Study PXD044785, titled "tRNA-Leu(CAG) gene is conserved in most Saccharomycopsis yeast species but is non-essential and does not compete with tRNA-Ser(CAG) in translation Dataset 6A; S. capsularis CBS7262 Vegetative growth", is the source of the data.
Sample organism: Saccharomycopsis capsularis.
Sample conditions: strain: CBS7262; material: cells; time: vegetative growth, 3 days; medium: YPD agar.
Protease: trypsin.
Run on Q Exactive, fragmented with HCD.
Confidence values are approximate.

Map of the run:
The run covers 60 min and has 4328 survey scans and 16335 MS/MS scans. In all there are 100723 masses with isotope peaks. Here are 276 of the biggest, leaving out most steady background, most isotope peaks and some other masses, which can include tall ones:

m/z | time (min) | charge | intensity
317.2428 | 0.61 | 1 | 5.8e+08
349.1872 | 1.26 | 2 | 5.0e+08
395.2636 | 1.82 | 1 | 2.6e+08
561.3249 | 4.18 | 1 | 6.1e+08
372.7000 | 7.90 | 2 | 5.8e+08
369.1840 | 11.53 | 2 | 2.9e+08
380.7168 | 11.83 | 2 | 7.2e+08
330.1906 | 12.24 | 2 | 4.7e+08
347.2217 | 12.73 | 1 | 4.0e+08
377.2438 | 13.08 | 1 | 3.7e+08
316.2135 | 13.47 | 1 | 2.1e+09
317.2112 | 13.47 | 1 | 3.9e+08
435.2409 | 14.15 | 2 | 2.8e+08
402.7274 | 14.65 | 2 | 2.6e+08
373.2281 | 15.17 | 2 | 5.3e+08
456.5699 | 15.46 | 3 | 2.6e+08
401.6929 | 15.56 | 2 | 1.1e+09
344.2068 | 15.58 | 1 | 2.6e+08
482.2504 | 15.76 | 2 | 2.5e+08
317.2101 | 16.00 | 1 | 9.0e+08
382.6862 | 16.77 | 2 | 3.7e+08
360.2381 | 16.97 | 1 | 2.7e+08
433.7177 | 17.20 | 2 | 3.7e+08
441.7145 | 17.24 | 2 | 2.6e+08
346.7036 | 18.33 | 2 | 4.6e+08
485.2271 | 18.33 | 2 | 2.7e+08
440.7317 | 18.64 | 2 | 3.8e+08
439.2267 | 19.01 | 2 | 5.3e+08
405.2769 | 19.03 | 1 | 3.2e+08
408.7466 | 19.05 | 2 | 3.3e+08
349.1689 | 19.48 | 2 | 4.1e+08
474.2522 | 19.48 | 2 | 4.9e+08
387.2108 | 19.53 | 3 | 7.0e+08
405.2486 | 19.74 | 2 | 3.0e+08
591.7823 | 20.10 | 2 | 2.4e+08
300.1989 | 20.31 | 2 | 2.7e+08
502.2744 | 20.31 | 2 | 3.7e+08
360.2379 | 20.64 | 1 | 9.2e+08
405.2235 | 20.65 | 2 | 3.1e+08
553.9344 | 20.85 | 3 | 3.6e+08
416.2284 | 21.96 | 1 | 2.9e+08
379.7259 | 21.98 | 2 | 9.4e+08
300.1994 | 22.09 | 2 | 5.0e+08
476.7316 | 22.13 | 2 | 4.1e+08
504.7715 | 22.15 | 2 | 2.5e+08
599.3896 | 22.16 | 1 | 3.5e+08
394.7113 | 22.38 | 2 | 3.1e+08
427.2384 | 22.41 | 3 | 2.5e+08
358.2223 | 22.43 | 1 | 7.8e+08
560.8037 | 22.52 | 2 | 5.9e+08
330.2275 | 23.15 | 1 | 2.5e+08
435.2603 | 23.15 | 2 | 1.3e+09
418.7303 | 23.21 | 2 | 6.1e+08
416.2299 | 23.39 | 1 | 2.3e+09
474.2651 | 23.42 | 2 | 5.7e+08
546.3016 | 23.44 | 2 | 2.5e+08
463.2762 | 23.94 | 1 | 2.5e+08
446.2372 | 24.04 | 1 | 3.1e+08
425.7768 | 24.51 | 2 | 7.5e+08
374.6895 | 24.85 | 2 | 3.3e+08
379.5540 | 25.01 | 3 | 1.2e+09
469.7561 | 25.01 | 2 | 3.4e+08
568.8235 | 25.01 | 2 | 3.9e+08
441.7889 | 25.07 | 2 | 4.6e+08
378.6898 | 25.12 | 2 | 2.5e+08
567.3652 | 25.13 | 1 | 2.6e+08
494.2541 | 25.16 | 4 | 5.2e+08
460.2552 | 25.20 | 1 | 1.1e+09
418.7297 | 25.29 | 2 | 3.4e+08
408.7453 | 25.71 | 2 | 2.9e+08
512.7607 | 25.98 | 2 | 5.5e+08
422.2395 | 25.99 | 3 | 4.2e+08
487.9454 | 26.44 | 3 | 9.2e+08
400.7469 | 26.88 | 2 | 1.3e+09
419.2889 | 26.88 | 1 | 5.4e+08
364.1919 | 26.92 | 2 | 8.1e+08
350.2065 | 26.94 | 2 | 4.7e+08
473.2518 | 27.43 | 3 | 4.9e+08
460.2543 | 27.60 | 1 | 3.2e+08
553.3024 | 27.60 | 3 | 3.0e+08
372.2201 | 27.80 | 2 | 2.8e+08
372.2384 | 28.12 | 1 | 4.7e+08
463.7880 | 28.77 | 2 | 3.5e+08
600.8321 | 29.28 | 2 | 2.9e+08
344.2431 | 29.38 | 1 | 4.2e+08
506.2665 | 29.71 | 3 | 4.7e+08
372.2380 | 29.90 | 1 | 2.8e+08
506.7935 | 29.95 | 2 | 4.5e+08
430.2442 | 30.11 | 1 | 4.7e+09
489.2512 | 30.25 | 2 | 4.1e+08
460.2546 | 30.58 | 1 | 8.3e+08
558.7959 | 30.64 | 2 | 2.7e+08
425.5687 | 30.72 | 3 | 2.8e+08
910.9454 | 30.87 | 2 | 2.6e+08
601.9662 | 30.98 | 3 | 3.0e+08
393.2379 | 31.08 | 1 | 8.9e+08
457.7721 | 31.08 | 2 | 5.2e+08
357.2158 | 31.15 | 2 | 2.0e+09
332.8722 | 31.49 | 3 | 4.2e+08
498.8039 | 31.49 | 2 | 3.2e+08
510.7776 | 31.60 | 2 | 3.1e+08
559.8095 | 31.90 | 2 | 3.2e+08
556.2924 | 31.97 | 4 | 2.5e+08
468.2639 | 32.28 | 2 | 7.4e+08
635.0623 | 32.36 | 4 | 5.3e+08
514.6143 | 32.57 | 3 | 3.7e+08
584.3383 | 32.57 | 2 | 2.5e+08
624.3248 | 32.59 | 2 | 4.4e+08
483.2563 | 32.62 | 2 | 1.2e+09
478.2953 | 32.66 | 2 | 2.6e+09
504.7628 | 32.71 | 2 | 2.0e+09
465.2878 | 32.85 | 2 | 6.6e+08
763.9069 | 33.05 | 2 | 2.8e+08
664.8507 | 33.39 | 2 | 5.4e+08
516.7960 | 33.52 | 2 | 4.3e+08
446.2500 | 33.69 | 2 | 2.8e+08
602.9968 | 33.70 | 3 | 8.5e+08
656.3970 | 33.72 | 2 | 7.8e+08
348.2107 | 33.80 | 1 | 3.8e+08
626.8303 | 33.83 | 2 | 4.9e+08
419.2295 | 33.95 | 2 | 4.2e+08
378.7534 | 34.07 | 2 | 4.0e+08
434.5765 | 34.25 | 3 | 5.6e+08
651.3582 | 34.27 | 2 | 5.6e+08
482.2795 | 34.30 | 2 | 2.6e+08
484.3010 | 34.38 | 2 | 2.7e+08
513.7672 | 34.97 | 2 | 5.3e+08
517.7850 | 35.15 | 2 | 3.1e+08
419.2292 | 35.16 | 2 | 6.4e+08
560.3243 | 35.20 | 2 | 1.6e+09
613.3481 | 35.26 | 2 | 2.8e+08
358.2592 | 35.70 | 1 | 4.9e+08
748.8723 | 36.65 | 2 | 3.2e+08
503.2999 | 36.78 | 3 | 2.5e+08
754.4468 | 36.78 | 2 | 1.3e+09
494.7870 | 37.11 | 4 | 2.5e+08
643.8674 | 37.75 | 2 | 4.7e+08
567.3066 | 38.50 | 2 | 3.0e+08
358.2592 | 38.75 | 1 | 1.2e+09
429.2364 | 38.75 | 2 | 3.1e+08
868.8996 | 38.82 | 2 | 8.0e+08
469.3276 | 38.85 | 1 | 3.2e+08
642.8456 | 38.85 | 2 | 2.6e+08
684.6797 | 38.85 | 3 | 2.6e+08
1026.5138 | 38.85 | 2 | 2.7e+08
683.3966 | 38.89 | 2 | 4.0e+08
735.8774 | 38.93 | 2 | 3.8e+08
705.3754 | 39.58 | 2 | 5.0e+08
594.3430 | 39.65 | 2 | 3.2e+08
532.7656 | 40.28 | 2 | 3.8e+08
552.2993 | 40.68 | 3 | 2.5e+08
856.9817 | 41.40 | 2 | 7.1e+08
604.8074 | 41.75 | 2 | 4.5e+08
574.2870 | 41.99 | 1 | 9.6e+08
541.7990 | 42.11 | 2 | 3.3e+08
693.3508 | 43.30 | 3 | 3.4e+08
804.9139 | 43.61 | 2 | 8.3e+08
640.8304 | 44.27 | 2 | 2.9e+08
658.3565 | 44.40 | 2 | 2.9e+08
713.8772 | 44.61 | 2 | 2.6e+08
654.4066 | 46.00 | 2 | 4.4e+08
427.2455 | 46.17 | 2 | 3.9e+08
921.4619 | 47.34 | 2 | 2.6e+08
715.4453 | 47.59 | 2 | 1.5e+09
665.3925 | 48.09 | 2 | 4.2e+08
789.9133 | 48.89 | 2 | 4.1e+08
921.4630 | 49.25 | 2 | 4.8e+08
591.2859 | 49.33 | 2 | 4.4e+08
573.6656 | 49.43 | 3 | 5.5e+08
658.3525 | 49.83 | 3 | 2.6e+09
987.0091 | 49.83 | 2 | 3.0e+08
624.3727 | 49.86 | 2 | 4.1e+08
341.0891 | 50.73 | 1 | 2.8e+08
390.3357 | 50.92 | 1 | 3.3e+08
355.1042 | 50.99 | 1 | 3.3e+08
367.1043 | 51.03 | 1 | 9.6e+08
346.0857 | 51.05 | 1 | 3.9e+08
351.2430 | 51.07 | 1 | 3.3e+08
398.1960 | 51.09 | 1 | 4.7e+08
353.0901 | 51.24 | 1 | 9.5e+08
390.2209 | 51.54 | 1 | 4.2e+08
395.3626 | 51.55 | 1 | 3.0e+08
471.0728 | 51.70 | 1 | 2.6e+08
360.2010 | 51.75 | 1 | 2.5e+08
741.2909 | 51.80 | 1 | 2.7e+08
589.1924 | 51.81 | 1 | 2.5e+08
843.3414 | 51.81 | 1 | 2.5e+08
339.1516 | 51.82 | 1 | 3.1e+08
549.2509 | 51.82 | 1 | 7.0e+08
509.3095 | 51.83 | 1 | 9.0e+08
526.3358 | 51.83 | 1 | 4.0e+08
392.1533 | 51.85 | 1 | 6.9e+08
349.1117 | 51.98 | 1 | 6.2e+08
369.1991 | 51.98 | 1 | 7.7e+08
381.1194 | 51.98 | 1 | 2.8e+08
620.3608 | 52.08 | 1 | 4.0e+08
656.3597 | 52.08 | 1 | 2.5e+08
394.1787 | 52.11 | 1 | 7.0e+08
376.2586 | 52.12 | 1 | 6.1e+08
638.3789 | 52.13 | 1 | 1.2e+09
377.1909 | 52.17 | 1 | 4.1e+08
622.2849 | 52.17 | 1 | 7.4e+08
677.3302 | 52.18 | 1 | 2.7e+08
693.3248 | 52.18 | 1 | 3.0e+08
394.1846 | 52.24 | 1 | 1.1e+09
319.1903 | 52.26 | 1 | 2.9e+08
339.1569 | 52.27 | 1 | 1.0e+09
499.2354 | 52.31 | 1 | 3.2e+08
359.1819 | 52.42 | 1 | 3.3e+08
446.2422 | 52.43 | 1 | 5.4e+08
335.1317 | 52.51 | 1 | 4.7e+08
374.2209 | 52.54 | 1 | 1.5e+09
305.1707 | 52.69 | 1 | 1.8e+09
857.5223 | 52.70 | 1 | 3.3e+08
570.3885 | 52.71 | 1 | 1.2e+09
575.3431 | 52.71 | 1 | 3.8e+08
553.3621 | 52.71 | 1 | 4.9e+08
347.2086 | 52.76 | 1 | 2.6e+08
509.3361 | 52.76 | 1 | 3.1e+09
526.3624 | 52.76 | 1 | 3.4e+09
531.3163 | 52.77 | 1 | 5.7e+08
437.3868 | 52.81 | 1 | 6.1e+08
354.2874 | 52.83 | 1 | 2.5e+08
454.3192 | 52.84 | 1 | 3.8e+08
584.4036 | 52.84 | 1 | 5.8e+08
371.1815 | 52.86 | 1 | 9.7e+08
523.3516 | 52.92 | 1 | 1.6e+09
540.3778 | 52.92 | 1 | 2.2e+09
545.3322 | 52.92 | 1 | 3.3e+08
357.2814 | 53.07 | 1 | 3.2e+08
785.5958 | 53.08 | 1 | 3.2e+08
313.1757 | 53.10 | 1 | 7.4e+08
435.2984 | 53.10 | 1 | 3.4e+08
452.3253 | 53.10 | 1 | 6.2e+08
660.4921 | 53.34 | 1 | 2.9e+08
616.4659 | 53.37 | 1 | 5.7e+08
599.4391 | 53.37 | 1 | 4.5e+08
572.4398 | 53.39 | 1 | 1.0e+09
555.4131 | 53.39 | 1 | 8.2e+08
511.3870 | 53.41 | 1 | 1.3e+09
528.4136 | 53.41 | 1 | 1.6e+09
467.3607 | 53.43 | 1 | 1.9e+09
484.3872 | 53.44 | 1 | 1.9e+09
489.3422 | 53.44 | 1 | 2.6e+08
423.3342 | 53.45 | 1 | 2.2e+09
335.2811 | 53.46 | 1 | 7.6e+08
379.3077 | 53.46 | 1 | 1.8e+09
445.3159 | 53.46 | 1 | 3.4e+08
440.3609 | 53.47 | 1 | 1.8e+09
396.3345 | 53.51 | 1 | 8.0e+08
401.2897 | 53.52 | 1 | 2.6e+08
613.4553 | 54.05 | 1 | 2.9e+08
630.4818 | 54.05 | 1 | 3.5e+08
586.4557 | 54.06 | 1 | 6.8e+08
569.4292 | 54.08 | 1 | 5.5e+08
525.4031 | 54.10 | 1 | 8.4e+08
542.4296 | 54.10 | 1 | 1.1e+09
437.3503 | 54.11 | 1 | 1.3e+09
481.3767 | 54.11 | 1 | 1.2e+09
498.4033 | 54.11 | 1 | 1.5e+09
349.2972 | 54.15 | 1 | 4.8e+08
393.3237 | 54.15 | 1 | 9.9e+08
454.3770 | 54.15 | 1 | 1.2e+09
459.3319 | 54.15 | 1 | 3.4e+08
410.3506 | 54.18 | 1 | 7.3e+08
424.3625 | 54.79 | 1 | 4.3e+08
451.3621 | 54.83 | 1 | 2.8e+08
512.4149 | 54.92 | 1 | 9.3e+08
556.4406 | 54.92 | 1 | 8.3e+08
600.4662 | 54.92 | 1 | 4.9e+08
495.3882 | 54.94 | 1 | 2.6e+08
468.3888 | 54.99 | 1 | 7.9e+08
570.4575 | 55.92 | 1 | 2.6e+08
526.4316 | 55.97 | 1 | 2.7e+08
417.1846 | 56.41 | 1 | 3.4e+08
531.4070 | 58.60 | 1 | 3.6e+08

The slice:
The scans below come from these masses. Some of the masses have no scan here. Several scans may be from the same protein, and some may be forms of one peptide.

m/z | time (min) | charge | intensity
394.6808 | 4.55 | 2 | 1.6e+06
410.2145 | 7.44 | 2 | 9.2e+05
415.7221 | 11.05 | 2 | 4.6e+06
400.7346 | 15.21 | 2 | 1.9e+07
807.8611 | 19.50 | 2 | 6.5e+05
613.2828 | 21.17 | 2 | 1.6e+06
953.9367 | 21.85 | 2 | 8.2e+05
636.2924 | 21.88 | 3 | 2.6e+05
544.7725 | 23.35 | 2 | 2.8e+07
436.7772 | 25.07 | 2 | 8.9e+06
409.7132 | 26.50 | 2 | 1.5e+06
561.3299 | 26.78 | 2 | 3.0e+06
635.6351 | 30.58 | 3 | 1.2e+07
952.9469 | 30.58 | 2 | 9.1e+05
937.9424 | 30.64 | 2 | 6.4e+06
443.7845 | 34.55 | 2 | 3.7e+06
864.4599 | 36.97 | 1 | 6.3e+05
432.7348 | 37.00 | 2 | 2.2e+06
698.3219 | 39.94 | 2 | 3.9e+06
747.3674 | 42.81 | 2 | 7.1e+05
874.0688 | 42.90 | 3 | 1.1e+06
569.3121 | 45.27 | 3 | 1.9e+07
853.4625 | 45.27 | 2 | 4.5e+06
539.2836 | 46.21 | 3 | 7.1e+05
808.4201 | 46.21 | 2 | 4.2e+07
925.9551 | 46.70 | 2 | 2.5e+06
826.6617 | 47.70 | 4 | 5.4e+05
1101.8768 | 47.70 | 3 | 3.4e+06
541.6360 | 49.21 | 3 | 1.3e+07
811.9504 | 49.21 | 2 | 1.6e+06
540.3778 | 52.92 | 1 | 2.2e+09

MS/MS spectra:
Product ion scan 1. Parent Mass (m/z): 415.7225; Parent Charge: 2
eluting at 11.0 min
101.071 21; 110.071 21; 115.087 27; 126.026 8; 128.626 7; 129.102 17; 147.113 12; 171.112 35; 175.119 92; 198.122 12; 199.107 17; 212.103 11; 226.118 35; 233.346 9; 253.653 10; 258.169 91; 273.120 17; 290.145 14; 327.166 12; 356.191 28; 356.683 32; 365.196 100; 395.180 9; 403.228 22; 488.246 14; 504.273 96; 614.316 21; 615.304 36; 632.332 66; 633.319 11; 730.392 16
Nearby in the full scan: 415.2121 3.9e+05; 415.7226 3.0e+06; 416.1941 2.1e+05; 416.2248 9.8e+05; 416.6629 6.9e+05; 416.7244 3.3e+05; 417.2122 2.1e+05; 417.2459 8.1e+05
Top hit: TPQTIDR - 98%
From: Clathrin heavy chain (DASC09_028670, A0AAV5QLW8, Saccharomycopsis crataegensis)
Matched peaks: 101.071 Imm-Q, 171.112 a2, 175.119 y1, 198.122 internal PQ-CO, 199.107 b2, 226.118 internal PQ, 273.120 y2-NH3, 290.145 y2, 327.166 b3, 356.191 y6-H2O²⁺, 356.683 y6-NH3²⁺, 365.196 y6²⁺, 403.228 y3, 504.273 y4, 615.304 y5-NH3, 632.332 y5

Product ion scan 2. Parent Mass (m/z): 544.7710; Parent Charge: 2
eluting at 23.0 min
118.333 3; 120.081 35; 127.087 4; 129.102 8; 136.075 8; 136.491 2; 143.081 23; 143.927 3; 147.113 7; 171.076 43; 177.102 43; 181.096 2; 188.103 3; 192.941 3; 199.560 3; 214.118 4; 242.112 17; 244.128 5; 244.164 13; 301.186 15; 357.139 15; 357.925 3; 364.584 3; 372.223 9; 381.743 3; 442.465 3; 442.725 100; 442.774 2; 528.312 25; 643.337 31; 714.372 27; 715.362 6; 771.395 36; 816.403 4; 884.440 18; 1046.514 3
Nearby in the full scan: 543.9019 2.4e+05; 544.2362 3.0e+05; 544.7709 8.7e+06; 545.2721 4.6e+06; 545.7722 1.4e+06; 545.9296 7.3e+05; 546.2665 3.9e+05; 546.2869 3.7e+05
Top hit: unknown

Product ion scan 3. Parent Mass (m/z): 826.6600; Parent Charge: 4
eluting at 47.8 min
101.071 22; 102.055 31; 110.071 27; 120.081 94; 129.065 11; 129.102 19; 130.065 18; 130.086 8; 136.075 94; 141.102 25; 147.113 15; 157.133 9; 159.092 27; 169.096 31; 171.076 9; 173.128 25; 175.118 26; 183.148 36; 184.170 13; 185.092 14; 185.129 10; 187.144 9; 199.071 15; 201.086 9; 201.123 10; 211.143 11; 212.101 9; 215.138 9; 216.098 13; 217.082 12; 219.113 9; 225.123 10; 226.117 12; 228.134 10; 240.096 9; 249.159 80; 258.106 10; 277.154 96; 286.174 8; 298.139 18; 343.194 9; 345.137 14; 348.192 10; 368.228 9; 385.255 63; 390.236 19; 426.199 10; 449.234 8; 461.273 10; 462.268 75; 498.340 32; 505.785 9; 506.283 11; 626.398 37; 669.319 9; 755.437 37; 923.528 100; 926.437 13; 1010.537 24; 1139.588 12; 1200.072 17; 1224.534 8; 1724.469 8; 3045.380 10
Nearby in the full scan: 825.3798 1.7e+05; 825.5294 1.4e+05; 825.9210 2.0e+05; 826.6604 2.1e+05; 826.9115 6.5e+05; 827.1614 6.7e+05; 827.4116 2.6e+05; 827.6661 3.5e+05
Top hit: YLIATSEQPISAYHAGEWFESPAEQLPIR - 90%
From: serine--tRNA ligase (DASC09_045240, A0AAV5QRX1, Saccharomycopsis crataegensis)
Matched peaks: 101.071 Imm-Q, 102.055 Imm-E, 110.071 Imm-H, 120.081 Imm-F, 129.065 internal AG, 136.075 Imm-Y, 141.102 internal PA-CO, 157.133 internal IA-CO, 159.092 Imm-W, 169.096 internal PA, 173.128 internal IS-CO, 175.118 y1, 183.148 internal PI-CO, 185.092 internal SP, 185.129 internal IA, 199.071 internal SE-H2O, 201.086 internal AE, 201.123 internal IS, 211.143 internal PI, 217.082 internal SE, 226.117 internal QP, 240.096 internal EQ-H2O, 249.159 a2, 258.106 internal EQ, 277.154 b2, 286.174 internal IAT, 298.139 internal PAE, 345.137 internal SEQ, 368.228 y3-NH3, 385.255 y3, 390.236 b3, 426.199 internal PAEQ, 461.273 b4, 462.268 y8²⁺, 498.340 y4, 505.785 y9²⁺, 626.398 y5, 755.437 y6, 923.528 y8, 1139.588 y10

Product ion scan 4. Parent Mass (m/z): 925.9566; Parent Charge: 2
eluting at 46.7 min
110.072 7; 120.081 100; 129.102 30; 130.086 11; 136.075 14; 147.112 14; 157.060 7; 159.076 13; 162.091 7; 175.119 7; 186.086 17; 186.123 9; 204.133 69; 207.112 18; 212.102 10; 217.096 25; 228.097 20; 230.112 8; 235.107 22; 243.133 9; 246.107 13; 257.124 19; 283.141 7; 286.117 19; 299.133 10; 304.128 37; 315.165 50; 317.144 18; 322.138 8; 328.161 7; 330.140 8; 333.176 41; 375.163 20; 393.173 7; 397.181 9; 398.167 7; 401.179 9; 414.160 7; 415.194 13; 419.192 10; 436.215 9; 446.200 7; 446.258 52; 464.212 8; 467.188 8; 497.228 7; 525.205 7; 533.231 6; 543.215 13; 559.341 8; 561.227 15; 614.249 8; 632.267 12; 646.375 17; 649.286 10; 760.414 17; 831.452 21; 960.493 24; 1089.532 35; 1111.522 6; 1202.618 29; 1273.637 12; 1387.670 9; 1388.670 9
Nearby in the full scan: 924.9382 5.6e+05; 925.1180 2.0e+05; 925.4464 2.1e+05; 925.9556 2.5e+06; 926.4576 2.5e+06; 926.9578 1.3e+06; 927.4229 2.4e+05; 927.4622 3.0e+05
Top hit: not identified

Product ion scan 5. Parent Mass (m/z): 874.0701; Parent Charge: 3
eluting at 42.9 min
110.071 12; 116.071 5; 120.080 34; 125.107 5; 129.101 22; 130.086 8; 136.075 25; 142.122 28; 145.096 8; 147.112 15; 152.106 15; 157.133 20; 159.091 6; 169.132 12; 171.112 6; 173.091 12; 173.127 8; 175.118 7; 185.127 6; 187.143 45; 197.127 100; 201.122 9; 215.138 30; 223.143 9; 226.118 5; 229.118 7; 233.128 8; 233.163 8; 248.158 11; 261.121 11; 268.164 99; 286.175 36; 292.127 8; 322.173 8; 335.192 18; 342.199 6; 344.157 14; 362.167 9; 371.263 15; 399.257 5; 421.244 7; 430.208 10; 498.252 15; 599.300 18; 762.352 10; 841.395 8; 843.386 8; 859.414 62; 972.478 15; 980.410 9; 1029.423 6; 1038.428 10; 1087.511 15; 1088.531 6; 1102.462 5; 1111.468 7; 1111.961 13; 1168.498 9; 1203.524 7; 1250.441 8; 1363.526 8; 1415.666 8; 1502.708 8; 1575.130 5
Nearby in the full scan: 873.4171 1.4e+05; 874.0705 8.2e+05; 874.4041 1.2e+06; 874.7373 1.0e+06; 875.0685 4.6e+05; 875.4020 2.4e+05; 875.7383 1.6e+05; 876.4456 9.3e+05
Top hit: LTALFDC(+57.02)C(+57.02)HSGSALDLPYTYSTK - 99%
From: Metacaspase-1 (DASC09_021320, A0AAV5QJS0, Saccharomycopsis crataegensis)
Matched peaks: 110.071 Imm-H, 116.071 y2-NH3²⁺, 120.080 Imm-F, 129.101 y1-H2O, 130.086 y1-NH3, 136.075 Imm-Y, 145.096 internal TA-CO, 147.112 y1, 157.133 internal AL-CO, 159.091 y3-H2O²⁺, 173.091 internal TA, 185.127 internal AL, 187.143 a2, 197.127 b2-H2O, 201.122 internal LD-CO, 215.138 b2, 229.118 internal LD, 233.128 internal PY-CO, 248.158 y2, 261.121 internal PY, 268.164 b3-H2O, 286.175 b3, 335.192 y3, 342.199 internal LDL, 344.157 internal PYT-H2O, 362.167 internal PYT, 371.263 a4, 399.257 b4, 430.208 y7²⁺, 498.252 y4, 599.300 y5, 762.352 y6, 841.395 y7-H2O, 859.414 y7, 972.478 y8, 980.410 y17²⁺, 1029.423 y18-NH3²⁺, 1087.511 y9, 1102.462 y19-H2O²⁺, 1111.468 y19²⁺, 1111.961 y19²⁺ isotope, 1203.524 y21²⁺, 1415.666 y13, 1502.708 y14

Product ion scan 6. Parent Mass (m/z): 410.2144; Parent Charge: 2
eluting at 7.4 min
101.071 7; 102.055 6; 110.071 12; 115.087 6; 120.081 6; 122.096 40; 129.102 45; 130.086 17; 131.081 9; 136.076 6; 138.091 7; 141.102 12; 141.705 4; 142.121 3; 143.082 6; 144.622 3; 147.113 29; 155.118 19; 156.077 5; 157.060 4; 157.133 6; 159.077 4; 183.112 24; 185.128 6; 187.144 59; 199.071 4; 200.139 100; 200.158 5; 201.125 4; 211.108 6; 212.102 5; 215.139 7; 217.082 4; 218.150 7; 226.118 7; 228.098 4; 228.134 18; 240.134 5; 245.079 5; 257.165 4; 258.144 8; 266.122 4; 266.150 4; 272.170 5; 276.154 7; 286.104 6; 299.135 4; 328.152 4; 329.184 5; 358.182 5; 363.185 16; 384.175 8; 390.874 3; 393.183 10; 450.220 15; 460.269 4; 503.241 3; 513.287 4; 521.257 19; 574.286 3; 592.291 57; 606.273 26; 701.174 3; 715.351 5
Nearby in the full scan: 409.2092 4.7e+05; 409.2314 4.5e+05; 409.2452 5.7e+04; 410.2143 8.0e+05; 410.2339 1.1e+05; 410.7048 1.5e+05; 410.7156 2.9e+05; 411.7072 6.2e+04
Top hit: NLAASSEK - 95%
From: Vacuolar protein 8 (DASC09_056890, A0AAV5QTT5, Saccharomycopsis crataegensis)
Matched peaks: 102.055 Imm-E, 129.102 y1-H2O, 130.086 y1-NH3, 147.113 y1, 200.139 a2, 211.108 b2-NH3, 228.134 b2, 258.144 y2-H2O, 276.154 y2, 363.185 y3, 450.220 y4, 503.241 y5-H2O, 521.257 y5, 574.286 y6-H2O, 592.291 y6

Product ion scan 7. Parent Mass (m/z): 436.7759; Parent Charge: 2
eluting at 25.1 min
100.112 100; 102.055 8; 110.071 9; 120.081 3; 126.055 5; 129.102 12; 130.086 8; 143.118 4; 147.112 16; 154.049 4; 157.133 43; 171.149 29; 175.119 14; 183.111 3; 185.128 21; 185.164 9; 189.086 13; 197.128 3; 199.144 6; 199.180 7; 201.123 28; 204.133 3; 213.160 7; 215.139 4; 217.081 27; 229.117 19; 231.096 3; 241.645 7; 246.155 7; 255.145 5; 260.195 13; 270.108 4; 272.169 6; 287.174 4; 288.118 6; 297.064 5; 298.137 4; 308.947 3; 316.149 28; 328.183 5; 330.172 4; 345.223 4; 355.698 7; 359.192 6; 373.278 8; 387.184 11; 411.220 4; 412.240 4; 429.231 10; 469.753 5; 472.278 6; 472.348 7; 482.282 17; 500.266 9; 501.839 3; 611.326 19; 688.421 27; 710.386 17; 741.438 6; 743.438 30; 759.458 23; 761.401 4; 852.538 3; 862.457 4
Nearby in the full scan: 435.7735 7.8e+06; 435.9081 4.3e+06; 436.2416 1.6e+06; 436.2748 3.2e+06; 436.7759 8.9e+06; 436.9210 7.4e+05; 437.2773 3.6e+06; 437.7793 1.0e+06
Top hit: LSDIAIIK - 95%
From: Ssy5 protein (DASC09_049640, A0AAV5QSA9, Saccharomycopsis crataegensis)
Matched peaks: 129.102 y1-H2O, 130.086 y1-NH3, 147.112 y1, 183.111 b2-H2O, 201.123 b2, 260.195 y2, 298.137 b3-H2O, 316.149 b3, 373.278 y3, 387.184 internal SDIA, 411.220 b4-H2O, 429.231 b4, 500.266 b5, 741.438 y7-H2O, 759.458 y7

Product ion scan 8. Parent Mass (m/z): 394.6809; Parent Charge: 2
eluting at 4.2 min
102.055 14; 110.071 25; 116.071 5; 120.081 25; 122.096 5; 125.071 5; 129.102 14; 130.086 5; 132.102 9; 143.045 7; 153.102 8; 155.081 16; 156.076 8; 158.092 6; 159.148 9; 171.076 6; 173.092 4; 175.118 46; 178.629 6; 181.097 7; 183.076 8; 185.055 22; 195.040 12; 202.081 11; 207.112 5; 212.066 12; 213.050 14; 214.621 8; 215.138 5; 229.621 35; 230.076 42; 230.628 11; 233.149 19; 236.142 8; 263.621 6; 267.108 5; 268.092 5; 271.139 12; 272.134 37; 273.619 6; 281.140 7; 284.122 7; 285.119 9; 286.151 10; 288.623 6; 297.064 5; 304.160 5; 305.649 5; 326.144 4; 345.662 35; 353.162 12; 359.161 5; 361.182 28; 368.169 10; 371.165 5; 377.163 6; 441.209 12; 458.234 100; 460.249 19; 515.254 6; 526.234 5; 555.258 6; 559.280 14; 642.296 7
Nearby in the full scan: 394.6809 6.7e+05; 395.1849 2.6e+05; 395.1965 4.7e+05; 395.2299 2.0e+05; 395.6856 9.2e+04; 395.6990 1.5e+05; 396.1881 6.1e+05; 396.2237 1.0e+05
Top hit: unassigned

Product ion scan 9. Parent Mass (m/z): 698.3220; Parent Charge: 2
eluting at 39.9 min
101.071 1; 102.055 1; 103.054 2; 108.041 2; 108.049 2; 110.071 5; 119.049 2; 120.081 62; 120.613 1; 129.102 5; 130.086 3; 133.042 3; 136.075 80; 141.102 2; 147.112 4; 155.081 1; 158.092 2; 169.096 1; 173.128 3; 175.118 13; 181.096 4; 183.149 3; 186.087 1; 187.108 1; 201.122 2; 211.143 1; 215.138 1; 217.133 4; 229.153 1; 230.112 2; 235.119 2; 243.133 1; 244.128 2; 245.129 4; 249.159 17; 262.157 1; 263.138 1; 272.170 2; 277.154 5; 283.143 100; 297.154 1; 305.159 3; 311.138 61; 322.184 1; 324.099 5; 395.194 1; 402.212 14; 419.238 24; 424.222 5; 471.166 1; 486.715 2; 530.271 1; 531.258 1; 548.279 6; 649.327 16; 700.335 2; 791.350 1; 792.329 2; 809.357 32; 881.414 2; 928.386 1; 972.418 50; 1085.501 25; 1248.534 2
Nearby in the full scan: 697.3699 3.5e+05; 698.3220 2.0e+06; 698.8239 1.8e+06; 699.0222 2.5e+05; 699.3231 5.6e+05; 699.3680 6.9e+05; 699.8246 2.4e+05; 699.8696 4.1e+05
Top hit: FYIYC(+57.02)TEPFR - 99%
From: Ion-transporting P-type ATPase (DASC09_003270, A0AAV5QEF8, Saccharomycopsis crataegensis)
Matched peaks: 102.055 Imm-E, 120.081 Imm-F, 133.042 Imm-C(cam), 136.075 Imm-Y, 158.092 y1-NH3, 175.118 y1, 217.133 internal PF-CO, 245.129 internal PF, 249.159 internal YI-CO, 277.154 internal YI, 283.143 a2, 305.159 y2-NH3, 311.138 b2, 322.184 y2, 324.099 internal YC(+57.02), 402.212 y3-NH3, 419.238 y3, 424.222 b3, 486.715 y7²⁺, 530.271 y4-H2O, 531.258 y4-NH3, 548.279 y4, 649.327 y5, 791.350 y6-H2O, 792.329 y6-NH3, 809.357 y6, 972.418 y7, 1085.501 y8

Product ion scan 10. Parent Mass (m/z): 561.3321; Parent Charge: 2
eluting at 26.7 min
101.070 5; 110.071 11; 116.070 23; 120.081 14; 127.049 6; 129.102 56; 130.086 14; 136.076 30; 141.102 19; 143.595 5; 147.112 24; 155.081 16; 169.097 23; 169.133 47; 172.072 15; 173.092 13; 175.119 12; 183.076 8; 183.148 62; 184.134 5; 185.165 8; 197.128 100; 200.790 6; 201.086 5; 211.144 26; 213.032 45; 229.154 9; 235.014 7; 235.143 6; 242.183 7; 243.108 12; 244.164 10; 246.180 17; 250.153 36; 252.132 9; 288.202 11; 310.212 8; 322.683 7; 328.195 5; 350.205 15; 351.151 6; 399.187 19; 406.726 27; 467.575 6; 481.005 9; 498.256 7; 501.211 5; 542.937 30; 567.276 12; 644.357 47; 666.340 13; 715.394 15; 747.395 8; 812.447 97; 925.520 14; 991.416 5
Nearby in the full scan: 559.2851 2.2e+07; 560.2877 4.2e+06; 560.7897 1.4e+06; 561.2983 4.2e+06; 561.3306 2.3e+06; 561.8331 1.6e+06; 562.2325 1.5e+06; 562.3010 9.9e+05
Top hit: VPLPAPTAEVK - 99%
From: Ribosome-recycling factor, mitochondrial (DASC09_033110, A0AAV5QN24, Saccharomycopsis crataegensis)
Matched peaks: 129.102 y1-H2O, 130.086 y1-NH3, 147.112 y1, 169.133 a2, 197.128 b2, 229.154 y2-NH3, 246.180 y2, 310.212 b3, 322.683 y6²⁺, 399.187 internal PTAE, 406.726 y8²⁺, 498.256 internal PTAEV, 567.276 internal PAPTAE, 644.357 y6, 715.394 y7, 812.447 y8, 925.520 y9

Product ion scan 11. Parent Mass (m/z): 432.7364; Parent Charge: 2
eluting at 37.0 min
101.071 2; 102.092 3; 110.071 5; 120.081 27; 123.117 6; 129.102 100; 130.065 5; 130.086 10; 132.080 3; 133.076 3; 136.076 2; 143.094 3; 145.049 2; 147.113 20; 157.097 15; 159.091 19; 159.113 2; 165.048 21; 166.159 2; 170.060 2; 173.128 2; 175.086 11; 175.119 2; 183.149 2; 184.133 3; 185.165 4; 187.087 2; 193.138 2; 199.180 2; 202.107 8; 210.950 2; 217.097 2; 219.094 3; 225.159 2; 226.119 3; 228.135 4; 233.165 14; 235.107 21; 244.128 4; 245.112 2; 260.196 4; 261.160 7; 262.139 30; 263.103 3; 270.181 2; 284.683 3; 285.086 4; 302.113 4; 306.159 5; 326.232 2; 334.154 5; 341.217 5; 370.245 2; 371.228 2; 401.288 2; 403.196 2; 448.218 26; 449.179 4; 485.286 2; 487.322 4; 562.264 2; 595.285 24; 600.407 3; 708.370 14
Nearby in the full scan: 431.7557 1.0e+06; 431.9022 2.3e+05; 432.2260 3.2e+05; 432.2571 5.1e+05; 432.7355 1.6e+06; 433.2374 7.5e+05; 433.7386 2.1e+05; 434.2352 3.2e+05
Top hit: GVIFWDK - 98%
From: Chromatin-silencing transcriptional regulator (DASC09_046740, A0AAV5QS95, Saccharomycopsis crataegensis)
Matched peaks: 120.081 Imm-F, 129.102 a2, 130.086 y1-NH3, 147.113 y1, 157.097 b2, 159.091 Imm-W, 233.165 internal IF-CO, 244.128 y2-H2O, 245.112 y2-NH3, 261.160 internal IF, 262.139 y2, 270.181 b3, 302.113 internal WD, 306.159 internal FW-CO, 334.154 internal FW, 448.218 y3, 449.179 internal FWD, 562.264 internal IFWD, 595.285 y4, 708.370 y5

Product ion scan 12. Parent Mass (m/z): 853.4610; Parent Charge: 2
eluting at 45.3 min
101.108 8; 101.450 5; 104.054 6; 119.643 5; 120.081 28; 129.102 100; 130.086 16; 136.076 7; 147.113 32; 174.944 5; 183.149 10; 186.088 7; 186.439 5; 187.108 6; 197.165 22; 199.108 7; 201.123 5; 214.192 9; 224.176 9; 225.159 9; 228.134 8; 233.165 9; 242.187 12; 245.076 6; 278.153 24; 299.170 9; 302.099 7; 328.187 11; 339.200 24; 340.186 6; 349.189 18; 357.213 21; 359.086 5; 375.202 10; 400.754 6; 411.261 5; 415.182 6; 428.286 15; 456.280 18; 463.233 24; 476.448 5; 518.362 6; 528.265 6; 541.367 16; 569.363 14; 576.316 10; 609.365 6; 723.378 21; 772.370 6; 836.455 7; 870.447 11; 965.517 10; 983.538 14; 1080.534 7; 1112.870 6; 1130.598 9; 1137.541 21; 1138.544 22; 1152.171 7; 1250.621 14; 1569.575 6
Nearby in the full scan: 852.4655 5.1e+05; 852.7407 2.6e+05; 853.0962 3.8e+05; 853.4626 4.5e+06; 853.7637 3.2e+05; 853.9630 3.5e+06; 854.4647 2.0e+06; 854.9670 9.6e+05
Top hit: KLDVIGDEIFINAMK - 99%
From: Fructose-1,6-bisphosphatase (DASC09_026100, A0AAV5QLR1, Saccharomycopsis crataegensis)
Matched peaks: 101.108 a1, 104.054 Imm-M, 120.081 Imm-F, 129.102 y1-H2O, 130.086 y1-NH3, 147.113 y1, 186.088 internal NA, 214.192 a2, 224.176 b2-H2O, 225.159 b2-NH3, 228.134 internal IN, 242.187 b2, 245.076 internal DE, 278.153 y2, 299.170 internal INA, 302.099 internal GDE, 328.187 internal LDV, 339.200 b3-H2O, 340.186 b3-NH3, 349.189 y3, 357.213 b3, 375.202 internal FIN, 415.182 internal IGDE, 428.286 a4, 456.280 b4, 463.233 y4, 541.367 a5, 569.363 b5, 576.316 y5, 609.365 b6-NH3, 723.378 y6, 836.455 y7, 870.447 b8, 965.517 y8, 983.538 b9, 1080.534 y9, 1130.598 b10, 1137.541 y10, 1138.544 y10 isotope, 1250.621 y11

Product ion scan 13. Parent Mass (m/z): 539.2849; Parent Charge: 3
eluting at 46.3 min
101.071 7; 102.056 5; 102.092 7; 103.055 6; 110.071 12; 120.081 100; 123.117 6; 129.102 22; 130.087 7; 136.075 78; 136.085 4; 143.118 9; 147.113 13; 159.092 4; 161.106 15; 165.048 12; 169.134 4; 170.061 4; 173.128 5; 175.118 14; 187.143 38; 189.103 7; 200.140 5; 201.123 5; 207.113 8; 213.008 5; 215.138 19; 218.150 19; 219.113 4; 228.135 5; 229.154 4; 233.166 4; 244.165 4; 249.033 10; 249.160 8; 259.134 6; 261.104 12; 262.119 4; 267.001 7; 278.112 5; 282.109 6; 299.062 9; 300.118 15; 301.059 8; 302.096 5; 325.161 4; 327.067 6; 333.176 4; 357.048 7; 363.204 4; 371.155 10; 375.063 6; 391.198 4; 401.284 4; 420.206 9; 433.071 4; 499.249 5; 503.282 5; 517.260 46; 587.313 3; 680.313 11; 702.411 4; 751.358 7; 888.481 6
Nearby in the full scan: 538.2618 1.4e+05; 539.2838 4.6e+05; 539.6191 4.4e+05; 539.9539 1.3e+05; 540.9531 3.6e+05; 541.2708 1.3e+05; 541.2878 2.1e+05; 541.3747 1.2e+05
Top hit: TLLYGGLFAYPADSK - 90%
From: Fructose-1,6-bisphosphatase (DASC09_026100, A0AAV5QLR1, Saccharomycopsis crataegensis)
Matched peaks: 120.081 Imm-F, 129.102 y1-H2O, 130.087 y1-NH3, 136.075 Imm-Y, 147.113 y1, 187.143 a2, 215.138 b2, 219.113 internal FA, 228.135 internal GGL, 259.134 y5²⁺, 278.112 internal YGG, 371.155 internal PADS, 391.198 internal LYGG, 420.206 y4, 499.249 y5-H2O, 517.260 y5, 587.313 b6-H2O, 680.313 y6, 751.358 y7

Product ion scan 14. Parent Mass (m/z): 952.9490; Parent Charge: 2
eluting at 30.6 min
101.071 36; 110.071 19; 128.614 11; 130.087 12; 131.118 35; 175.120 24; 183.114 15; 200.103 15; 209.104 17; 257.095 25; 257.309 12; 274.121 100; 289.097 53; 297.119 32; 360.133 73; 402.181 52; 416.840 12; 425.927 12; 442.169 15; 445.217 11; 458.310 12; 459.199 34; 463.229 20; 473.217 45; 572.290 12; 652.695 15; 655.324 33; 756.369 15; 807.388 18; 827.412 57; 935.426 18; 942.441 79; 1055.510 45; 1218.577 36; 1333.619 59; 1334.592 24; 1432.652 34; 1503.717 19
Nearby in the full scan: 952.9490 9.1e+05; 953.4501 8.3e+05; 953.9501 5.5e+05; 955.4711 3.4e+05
Top hit: IC(+57.02)QAVDYIDATANSHAR - 99%
From: ATP-dependent 6-phosphofructokinase (DASC09_037790, A0AAV5QP62, Saccharomycopsis crataegensis)
Matched peaks: 101.071 Imm-Q, 110.071 Imm-H, 175.120 y1, 200.103 internal QA, 209.104 internal HA, 274.121 b2, 289.097 internal C(+57.02)Q, 360.133 internal C(+57.02)QA, 402.181 b3, 459.199 internal C(+57.02)QAV, 473.217 b4, 572.290 b5, 655.324 y6, 756.369 y7, 807.388 y15-H2O²⁺, 827.412 y8, 942.441 y9, 1055.510 y10, 1218.577 y11, 1333.619 y12, 1503.717 y14

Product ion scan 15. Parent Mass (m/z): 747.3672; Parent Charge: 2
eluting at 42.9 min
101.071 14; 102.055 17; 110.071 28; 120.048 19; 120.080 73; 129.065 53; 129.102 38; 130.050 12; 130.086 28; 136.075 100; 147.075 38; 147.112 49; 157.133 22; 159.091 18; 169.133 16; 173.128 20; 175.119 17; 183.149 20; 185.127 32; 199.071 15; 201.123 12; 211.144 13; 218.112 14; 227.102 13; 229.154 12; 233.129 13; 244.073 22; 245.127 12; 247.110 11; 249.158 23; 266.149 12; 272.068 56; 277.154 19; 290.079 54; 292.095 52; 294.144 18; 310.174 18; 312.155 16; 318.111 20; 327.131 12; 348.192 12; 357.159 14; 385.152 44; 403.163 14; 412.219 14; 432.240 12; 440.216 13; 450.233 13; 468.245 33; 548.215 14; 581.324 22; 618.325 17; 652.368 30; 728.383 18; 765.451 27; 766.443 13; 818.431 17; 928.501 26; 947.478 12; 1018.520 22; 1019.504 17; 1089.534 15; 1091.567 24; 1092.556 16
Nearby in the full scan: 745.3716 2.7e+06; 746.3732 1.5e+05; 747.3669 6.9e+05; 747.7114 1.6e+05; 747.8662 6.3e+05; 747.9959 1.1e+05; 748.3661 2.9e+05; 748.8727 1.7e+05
Top hit: EC(+57.02)LYYLAIGTYK - 99%
From: Mitochondrial fission 1 protein (DASC09_045190, A0AAV5QR23, Saccharomycopsis crataegensis)
Matched peaks: 102.055 a1, 129.102 y1-H2O, 130.086 y1-NH3, 136.075 Imm-Y, 147.112 y1, 272.068 b2-H2O, 290.079 b2, 310.174 y2, 348.192 internal YLA, 385.152 b3-H2O, 403.163 b3, 440.216 internal LYY, 450.233 y4-H2O, 468.245 y4, 548.215 b4-H2O, 581.324 y5, 652.368 y6, 765.451 y7, 928.501 y8, 1091.567 y9

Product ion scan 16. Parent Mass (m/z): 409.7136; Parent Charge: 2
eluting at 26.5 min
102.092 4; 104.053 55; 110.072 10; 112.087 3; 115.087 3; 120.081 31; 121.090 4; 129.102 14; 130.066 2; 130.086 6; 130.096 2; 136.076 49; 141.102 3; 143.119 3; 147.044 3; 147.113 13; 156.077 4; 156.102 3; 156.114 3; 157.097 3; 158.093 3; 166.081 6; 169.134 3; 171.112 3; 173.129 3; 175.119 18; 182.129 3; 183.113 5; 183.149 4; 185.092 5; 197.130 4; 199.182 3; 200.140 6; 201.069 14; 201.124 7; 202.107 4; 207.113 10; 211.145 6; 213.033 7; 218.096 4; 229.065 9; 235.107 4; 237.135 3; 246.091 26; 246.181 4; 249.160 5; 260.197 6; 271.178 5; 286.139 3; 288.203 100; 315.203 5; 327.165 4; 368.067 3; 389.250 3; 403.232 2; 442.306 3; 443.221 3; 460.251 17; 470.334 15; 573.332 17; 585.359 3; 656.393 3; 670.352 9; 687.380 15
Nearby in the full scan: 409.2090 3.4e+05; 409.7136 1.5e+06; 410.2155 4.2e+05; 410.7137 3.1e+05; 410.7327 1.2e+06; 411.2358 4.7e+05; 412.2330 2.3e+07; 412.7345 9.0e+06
Top hit: MNIGDIR - 98%
From: tRNA threonylcarbamoyladenosine dehydratase (DASC09_040650, A0AAV5QR38, Saccharomycopsis crataegensis)
Matched peaks: 104.053 Imm-M, 112.087 Imm-R-NH3, 143.119 internal IG-CO, 158.093 y1-NH3, 171.112 internal IG, 175.119 y1, 218.096 a2, 229.065 b2-NH3, 246.091 b2, 271.178 y2-NH3, 286.139 internal IGD, 288.203 y2, 403.232 y3, 443.221 y4-NH3, 460.251 y4, 573.332 y5, 670.352 y6-NH3, 687.380 y6

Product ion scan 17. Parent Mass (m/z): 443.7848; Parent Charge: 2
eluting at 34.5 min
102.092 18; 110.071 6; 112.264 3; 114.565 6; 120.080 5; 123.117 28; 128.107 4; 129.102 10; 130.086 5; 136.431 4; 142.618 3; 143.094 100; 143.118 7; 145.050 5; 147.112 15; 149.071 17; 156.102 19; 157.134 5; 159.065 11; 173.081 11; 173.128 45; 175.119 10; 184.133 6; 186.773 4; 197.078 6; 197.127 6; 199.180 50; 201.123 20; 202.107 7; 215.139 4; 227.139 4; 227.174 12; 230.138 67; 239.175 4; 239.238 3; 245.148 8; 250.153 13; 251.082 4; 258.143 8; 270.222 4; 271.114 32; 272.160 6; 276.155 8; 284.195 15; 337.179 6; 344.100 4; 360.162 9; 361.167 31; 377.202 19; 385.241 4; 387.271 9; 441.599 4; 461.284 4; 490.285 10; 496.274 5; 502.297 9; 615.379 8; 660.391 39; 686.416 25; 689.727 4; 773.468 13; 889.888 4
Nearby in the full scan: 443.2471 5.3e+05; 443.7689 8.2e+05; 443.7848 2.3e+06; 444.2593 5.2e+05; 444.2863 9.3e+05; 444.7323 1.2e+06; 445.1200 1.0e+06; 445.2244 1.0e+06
Top hit: ILGLLTEK - 99%
From: SnoRNA-binding rRNA-processing protein (DASC09_024940, A0AAV5QKD4, Saccharomycopsis crataegensis)
Matched peaks: 129.102 y1-H2O, 130.086 y1-NH3, 147.112 y1, 199.180 a2, 227.174 b2, 258.143 y2-H2O, 276.155 y2, 284.195 b3, 377.202 y3, 385.241 internal GLLT, 490.285 y4, 660.391 y6, 773.468 y7

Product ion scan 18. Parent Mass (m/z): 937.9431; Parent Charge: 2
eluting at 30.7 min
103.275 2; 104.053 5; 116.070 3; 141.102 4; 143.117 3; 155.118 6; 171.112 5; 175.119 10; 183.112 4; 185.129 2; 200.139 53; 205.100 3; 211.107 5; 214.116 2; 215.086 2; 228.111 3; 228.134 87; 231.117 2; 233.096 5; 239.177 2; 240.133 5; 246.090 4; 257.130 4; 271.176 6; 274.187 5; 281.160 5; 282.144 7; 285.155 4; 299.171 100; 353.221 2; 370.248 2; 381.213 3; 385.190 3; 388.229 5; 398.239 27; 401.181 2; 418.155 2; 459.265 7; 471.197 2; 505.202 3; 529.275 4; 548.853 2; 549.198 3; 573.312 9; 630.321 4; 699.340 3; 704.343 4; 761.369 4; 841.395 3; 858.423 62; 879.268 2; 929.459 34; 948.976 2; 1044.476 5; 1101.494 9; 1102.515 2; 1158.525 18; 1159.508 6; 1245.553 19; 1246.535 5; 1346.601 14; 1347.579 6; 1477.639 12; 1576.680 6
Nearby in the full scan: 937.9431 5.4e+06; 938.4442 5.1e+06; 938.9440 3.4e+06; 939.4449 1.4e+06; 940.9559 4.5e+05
Top hit: NIAVMTSGGDAPGMNANVR - 99%
From: ATP-dependent 6-phosphofructokinase (DASC09_037790, A0AAV5QP62, Saccharomycopsis crataegensis)
Matched peaks: 104.053 Imm-M, 143.117 internal AV-CO, 171.112 internal AV, 175.119 y1, 185.129 internal IA, 200.139 a2, 205.100 internal MT-CO, 211.107 b2-NH3, 214.116 internal NV, 215.086 internal MT-H2O, 228.134 b2, 231.117 internal VM, 233.096 internal MT, 246.090 internal MN, 271.176 a3, 274.187 y2, 281.160 b3-H2O, 282.144 b3-NH3, 285.155 internal ANV, 299.171 b3, 381.213 b4-NH3, 388.229 y3, 398.239 b4, 459.265 y4, 471.197 internal PGMNA, 529.275 b5, 573.312 y5, 630.321 b6, 699.340 b7-H2O, 704.343 y6, 761.369 y7, 841.395 y8-NH3, 858.423 y8, 929.459 y9, 1044.476 y10, 1101.494 y11, 1158.525 y12, 1245.553 y13, 1346.601 y14, 1477.639 y15

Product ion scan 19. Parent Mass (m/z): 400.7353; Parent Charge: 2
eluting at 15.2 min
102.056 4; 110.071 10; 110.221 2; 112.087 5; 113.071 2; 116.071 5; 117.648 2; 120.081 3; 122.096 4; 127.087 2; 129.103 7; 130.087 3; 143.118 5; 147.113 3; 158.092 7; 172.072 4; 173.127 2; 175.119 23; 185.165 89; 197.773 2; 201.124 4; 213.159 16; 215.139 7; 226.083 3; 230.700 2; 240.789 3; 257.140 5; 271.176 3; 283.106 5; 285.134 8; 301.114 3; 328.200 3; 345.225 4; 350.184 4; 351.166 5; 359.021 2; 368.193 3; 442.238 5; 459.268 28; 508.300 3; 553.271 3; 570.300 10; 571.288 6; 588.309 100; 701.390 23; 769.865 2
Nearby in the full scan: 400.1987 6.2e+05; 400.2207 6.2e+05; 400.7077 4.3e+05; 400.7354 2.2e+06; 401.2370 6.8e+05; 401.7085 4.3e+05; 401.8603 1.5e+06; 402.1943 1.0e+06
Top hit: no reliable match

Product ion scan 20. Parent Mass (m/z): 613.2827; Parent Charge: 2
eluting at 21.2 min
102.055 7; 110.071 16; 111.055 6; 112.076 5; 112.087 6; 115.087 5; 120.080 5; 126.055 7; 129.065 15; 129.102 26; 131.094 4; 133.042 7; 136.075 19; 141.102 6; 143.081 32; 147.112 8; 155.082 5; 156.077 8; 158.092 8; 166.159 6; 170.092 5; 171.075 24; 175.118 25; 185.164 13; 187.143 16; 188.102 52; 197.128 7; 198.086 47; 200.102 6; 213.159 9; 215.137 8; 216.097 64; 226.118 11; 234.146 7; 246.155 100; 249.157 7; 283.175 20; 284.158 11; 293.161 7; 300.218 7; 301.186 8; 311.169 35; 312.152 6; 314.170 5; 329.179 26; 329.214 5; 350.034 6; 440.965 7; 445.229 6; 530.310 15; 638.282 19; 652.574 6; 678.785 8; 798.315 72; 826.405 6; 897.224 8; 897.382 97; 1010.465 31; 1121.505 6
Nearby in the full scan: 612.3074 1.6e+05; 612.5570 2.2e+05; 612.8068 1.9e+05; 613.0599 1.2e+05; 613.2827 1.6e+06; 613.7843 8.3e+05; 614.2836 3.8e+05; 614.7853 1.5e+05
Top hit: NTIVC(+57.02)NYDAR - 99%
From: Nucleolar protein 2 (DASC09_056310, A0AAV5QTS0, Saccharomycopsis crataegensis)
Matched peaks: 112.087 Imm-R-NH3, 133.042 Imm-C(cam), 136.075 Imm-Y, 158.092 y1-NH3, 175.118 y1, 185.164 internal IV-CO, 187.143 internal TI-CO, 188.102 a2, 197.128 internal TI-H2O, 198.086 b2-H2O, 213.159 internal IV, 215.137 internal TI, 216.097 b2, 246.155 y2, 301.186 a3, 311.169 b3-H2O, 312.152 b3-NH3, 329.179 b3, 638.282 y5, 798.315 y6, 897.382 y7, 1010.465 y8

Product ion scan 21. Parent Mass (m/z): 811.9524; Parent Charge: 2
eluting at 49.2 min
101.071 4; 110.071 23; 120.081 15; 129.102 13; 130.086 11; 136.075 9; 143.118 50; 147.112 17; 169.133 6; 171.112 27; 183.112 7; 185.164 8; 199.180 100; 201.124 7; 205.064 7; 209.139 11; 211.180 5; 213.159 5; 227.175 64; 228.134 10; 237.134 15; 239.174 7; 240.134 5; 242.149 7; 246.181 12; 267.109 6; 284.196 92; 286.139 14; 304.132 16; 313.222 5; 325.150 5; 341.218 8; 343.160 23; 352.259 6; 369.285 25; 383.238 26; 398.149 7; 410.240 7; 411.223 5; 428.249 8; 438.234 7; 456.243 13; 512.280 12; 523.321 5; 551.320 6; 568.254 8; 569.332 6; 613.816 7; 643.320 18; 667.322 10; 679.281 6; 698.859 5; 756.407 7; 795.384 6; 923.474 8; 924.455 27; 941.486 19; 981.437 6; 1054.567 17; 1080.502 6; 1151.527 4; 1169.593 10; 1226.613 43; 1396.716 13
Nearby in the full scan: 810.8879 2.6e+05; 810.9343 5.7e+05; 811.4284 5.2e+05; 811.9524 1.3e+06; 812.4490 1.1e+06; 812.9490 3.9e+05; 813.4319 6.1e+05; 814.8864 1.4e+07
Top hit: LLGIGDIQGLMEHVK - 99%
From: Signal recognition particle 54 kDa protein (DASC09_024530, A0AAV5QLT4, Saccharomycopsis crataegensis)
Matched peaks: 101.071 Imm-Q, 110.071 Imm-H, 129.102 y1-H2O, 130.086 y1-NH3, 143.118 internal LG-CO, 147.112 y1, 171.112 internal LG, 199.180 a2, 209.139 internal HV-CO, 227.175 b2, 228.134 internal GIG, 237.134 internal HV, 242.149 internal IQ, 246.181 y2, 267.109 internal EH, 284.196 b3, 286.139 internal IGD, 341.218 internal LGIG, 343.160 internal GIGD, 383.238 y3, 398.149 internal MEH, 512.280 y4, 551.320 b6-H2O, 569.332 b6, 613.816 y11²⁺, 643.320 y5, 698.859 y13²⁺, 756.407 y6, 923.474 y8-H2O, 924.455 y8-NH3, 941.486 y8, 1054.567 y9, 1169.593 y10, 1226.613 y11, 1396.716 y13

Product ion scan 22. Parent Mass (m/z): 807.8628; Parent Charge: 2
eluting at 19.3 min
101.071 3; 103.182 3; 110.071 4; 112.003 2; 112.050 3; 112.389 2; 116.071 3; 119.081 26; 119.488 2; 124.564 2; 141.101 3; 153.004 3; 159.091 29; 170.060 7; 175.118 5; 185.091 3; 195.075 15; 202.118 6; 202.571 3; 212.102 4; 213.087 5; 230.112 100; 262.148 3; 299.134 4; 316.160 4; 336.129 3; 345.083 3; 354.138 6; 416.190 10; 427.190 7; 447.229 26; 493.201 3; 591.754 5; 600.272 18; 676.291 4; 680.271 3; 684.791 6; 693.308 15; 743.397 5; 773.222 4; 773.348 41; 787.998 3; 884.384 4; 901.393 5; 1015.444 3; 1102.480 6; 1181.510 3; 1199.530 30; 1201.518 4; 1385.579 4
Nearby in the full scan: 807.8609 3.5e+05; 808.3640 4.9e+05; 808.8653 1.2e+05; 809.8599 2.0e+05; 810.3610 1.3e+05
Top hit: no confident match

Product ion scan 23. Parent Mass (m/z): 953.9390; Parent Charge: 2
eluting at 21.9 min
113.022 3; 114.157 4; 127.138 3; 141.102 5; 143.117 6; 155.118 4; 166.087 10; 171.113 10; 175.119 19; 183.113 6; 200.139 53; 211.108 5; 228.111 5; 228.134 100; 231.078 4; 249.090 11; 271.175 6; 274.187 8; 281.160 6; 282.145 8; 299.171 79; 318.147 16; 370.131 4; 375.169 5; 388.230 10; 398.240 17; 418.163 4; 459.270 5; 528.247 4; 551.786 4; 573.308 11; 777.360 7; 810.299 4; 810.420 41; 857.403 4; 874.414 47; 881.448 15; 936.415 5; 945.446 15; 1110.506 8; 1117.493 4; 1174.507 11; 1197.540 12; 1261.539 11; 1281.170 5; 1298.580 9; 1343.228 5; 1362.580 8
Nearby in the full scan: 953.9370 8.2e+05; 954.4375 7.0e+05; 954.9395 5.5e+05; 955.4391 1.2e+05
Against scan 18, this peptide measures about 31.99 Da heavier. The peaks in common include scan 18's b2, b3, b4, y1, y2, y3, y4 and y5.
Top hit: NIAVM(+15.99)TSGGDAPGM(+15.99)NANVR - 99%
From: ATP-dependent 6-phosphofructokinase (DASC09_037790, A0AAV5QP62, Saccharomycopsis crataegensis)
Matched peaks: 143.117 internal AV-CO, 171.113 internal AV, 175.119 y1, 200.139 a2, 211.108 b2-NH3, 228.134 b2, 231.078 internal M(+15.99)T-H2O, 249.090 internal M(+15.99)T, 271.175 a3, 274.187 y2, 281.160 b3-H2O, 282.145 b3-NH3, 299.171 b3, 318.147 internal AVM(+15.99), 388.230 y3, 398.240 b4, 459.270 y4, 528.247 b5-NH3, 573.308 y5, 777.360 y7, 810.420 y8-CH4SO, 857.403 y8-NH3, 874.414 y8, 945.446 y9, 1117.493 y11, 1174.507 y12, 1261.539 y13, 1362.580 y14

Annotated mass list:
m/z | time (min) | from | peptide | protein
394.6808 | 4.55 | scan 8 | not assigned | -
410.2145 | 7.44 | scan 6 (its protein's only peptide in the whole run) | NLAASSEK | Vacuolar protein 8 (A0AAV5QTT5) (rests on one peptide)
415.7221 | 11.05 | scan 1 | TPQTIDR | Clathrin heavy chain (A0AAV5QLW8)
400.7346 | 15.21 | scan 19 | not assigned | -
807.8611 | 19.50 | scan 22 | not assigned | -
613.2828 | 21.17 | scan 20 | NTIVC(+57.02)NYDAR | Nucleolar protein 2 (A0AAV5QTS0)
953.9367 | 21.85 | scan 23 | NIAVM(+15.99)TSGGDAPGM(+15.99)NANVR | ATP-dependent 6-phosphofructokinase (A0AAV5QP62)
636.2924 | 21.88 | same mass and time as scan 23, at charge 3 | NIAVM(+15.99)TSGGDAPGM(+15.99)NANVR | ATP-dependent 6-phosphofructokinase (A0AAV5QP62)
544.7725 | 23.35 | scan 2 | not assigned | -
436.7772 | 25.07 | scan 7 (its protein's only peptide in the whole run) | LSDIAIIK | Ssy5 protein (A0AAV5QSA9) (rests on one peptide)
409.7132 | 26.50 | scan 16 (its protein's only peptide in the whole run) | MNIGDIR | tRNA threonylcarbamoyladenosine dehydratase (A0AAV5QR38) (rests on one peptide)
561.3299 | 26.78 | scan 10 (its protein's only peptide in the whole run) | VPLPAPTAEVK | Ribosome-recycling factor, mitochondrial (A0AAV5QN24) (rests on one peptide)
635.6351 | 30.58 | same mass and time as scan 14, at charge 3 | IC(+57.02)QAVDYIDATANSHAR | ATP-dependent 6-phosphofructokinase (A0AAV5QP62)
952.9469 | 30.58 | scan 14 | IC(+57.02)QAVDYIDATANSHAR | ATP-dependent 6-phosphofructokinase (A0AAV5QP62)
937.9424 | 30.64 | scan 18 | NIAVMTSGGDAPGMNANVR | ATP-dependent 6-phosphofructokinase (A0AAV5QP62)
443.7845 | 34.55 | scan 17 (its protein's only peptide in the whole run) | ILGLLTEK | SnoRNA-binding rRNA-processing protein (A0AAV5QKD4) (rests on one peptide)
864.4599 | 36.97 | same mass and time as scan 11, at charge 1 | GVIFWDK | Chromatin-silencing transcriptional regulator (A0AAV5QS95)
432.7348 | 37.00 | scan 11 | GVIFWDK | Chromatin-silencing transcriptional regulator (A0AAV5QS95)
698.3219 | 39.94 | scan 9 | FYIYC(+57.02)TEPFR | Ion-transporting P-type ATPase (A0AAV5QEF8)
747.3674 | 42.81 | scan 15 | EC(+57.02)LYYLAIGTYK | Mitochondrial fission 1 protein (A0AAV5QR23)
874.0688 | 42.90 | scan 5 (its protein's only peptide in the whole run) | LTALFDC(+57.02)C(+57.02)HSGSALDLPYTYSTK | Metacaspase-1 (A0AAV5QJS0) (rests on one peptide)
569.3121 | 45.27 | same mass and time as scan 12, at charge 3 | KLDVIGDEIFINAMK | Fructose-1,6-bisphosphatase (A0AAV5QLR1)
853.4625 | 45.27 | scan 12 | KLDVIGDEIFINAMK | Fructose-1,6-bisphosphatase (A0AAV5QLR1)
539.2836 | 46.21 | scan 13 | TLLYGGLFAYPADSK | Fructose-1,6-bisphosphatase (A0AAV5QLR1)
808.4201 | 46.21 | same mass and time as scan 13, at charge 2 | TLLYGGLFAYPADSK | Fructose-1,6-bisphosphatase (A0AAV5QLR1)
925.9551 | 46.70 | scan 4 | not assigned | -
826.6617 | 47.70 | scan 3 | YLIATSEQPISAYHAGEWFESPAEQLPIR | serine--tRNA ligase (A0AAV5QRX1)
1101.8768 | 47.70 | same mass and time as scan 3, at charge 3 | YLIATSEQPISAYHAGEWFESPAEQLPIR | serine--tRNA ligase (A0AAV5QRX1)
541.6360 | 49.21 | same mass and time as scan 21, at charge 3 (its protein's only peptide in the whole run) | LLGIGDIQGLMEHVK | Signal recognition particle 54 kDa protein (A0AAV5QLT4) (rests on one peptide)
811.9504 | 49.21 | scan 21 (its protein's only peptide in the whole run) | LLGIGDIQGLMEHVK | Signal recognition particle 54 kDa protein (A0AAV5QLT4) (rests on one peptide)
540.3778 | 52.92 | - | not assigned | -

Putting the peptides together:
- Scans 12 and 13: 2 peptides of Fructose-1,6-bisphosphatase (DASC09_026100, A0AAV5QLR1, Saccharomycopsis crataegensis). These scans cover residues 82-96 and 264-278 of its 344 residues.
- Scans 14, 18 and 23: 2 peptides of ATP-dependent 6-phosphofructokinase (DASC09_037790, A0AAV5QP62, Saccharomycopsis crataegensis). These scans cover residues 191-209 and 360-376 of its 958 residues.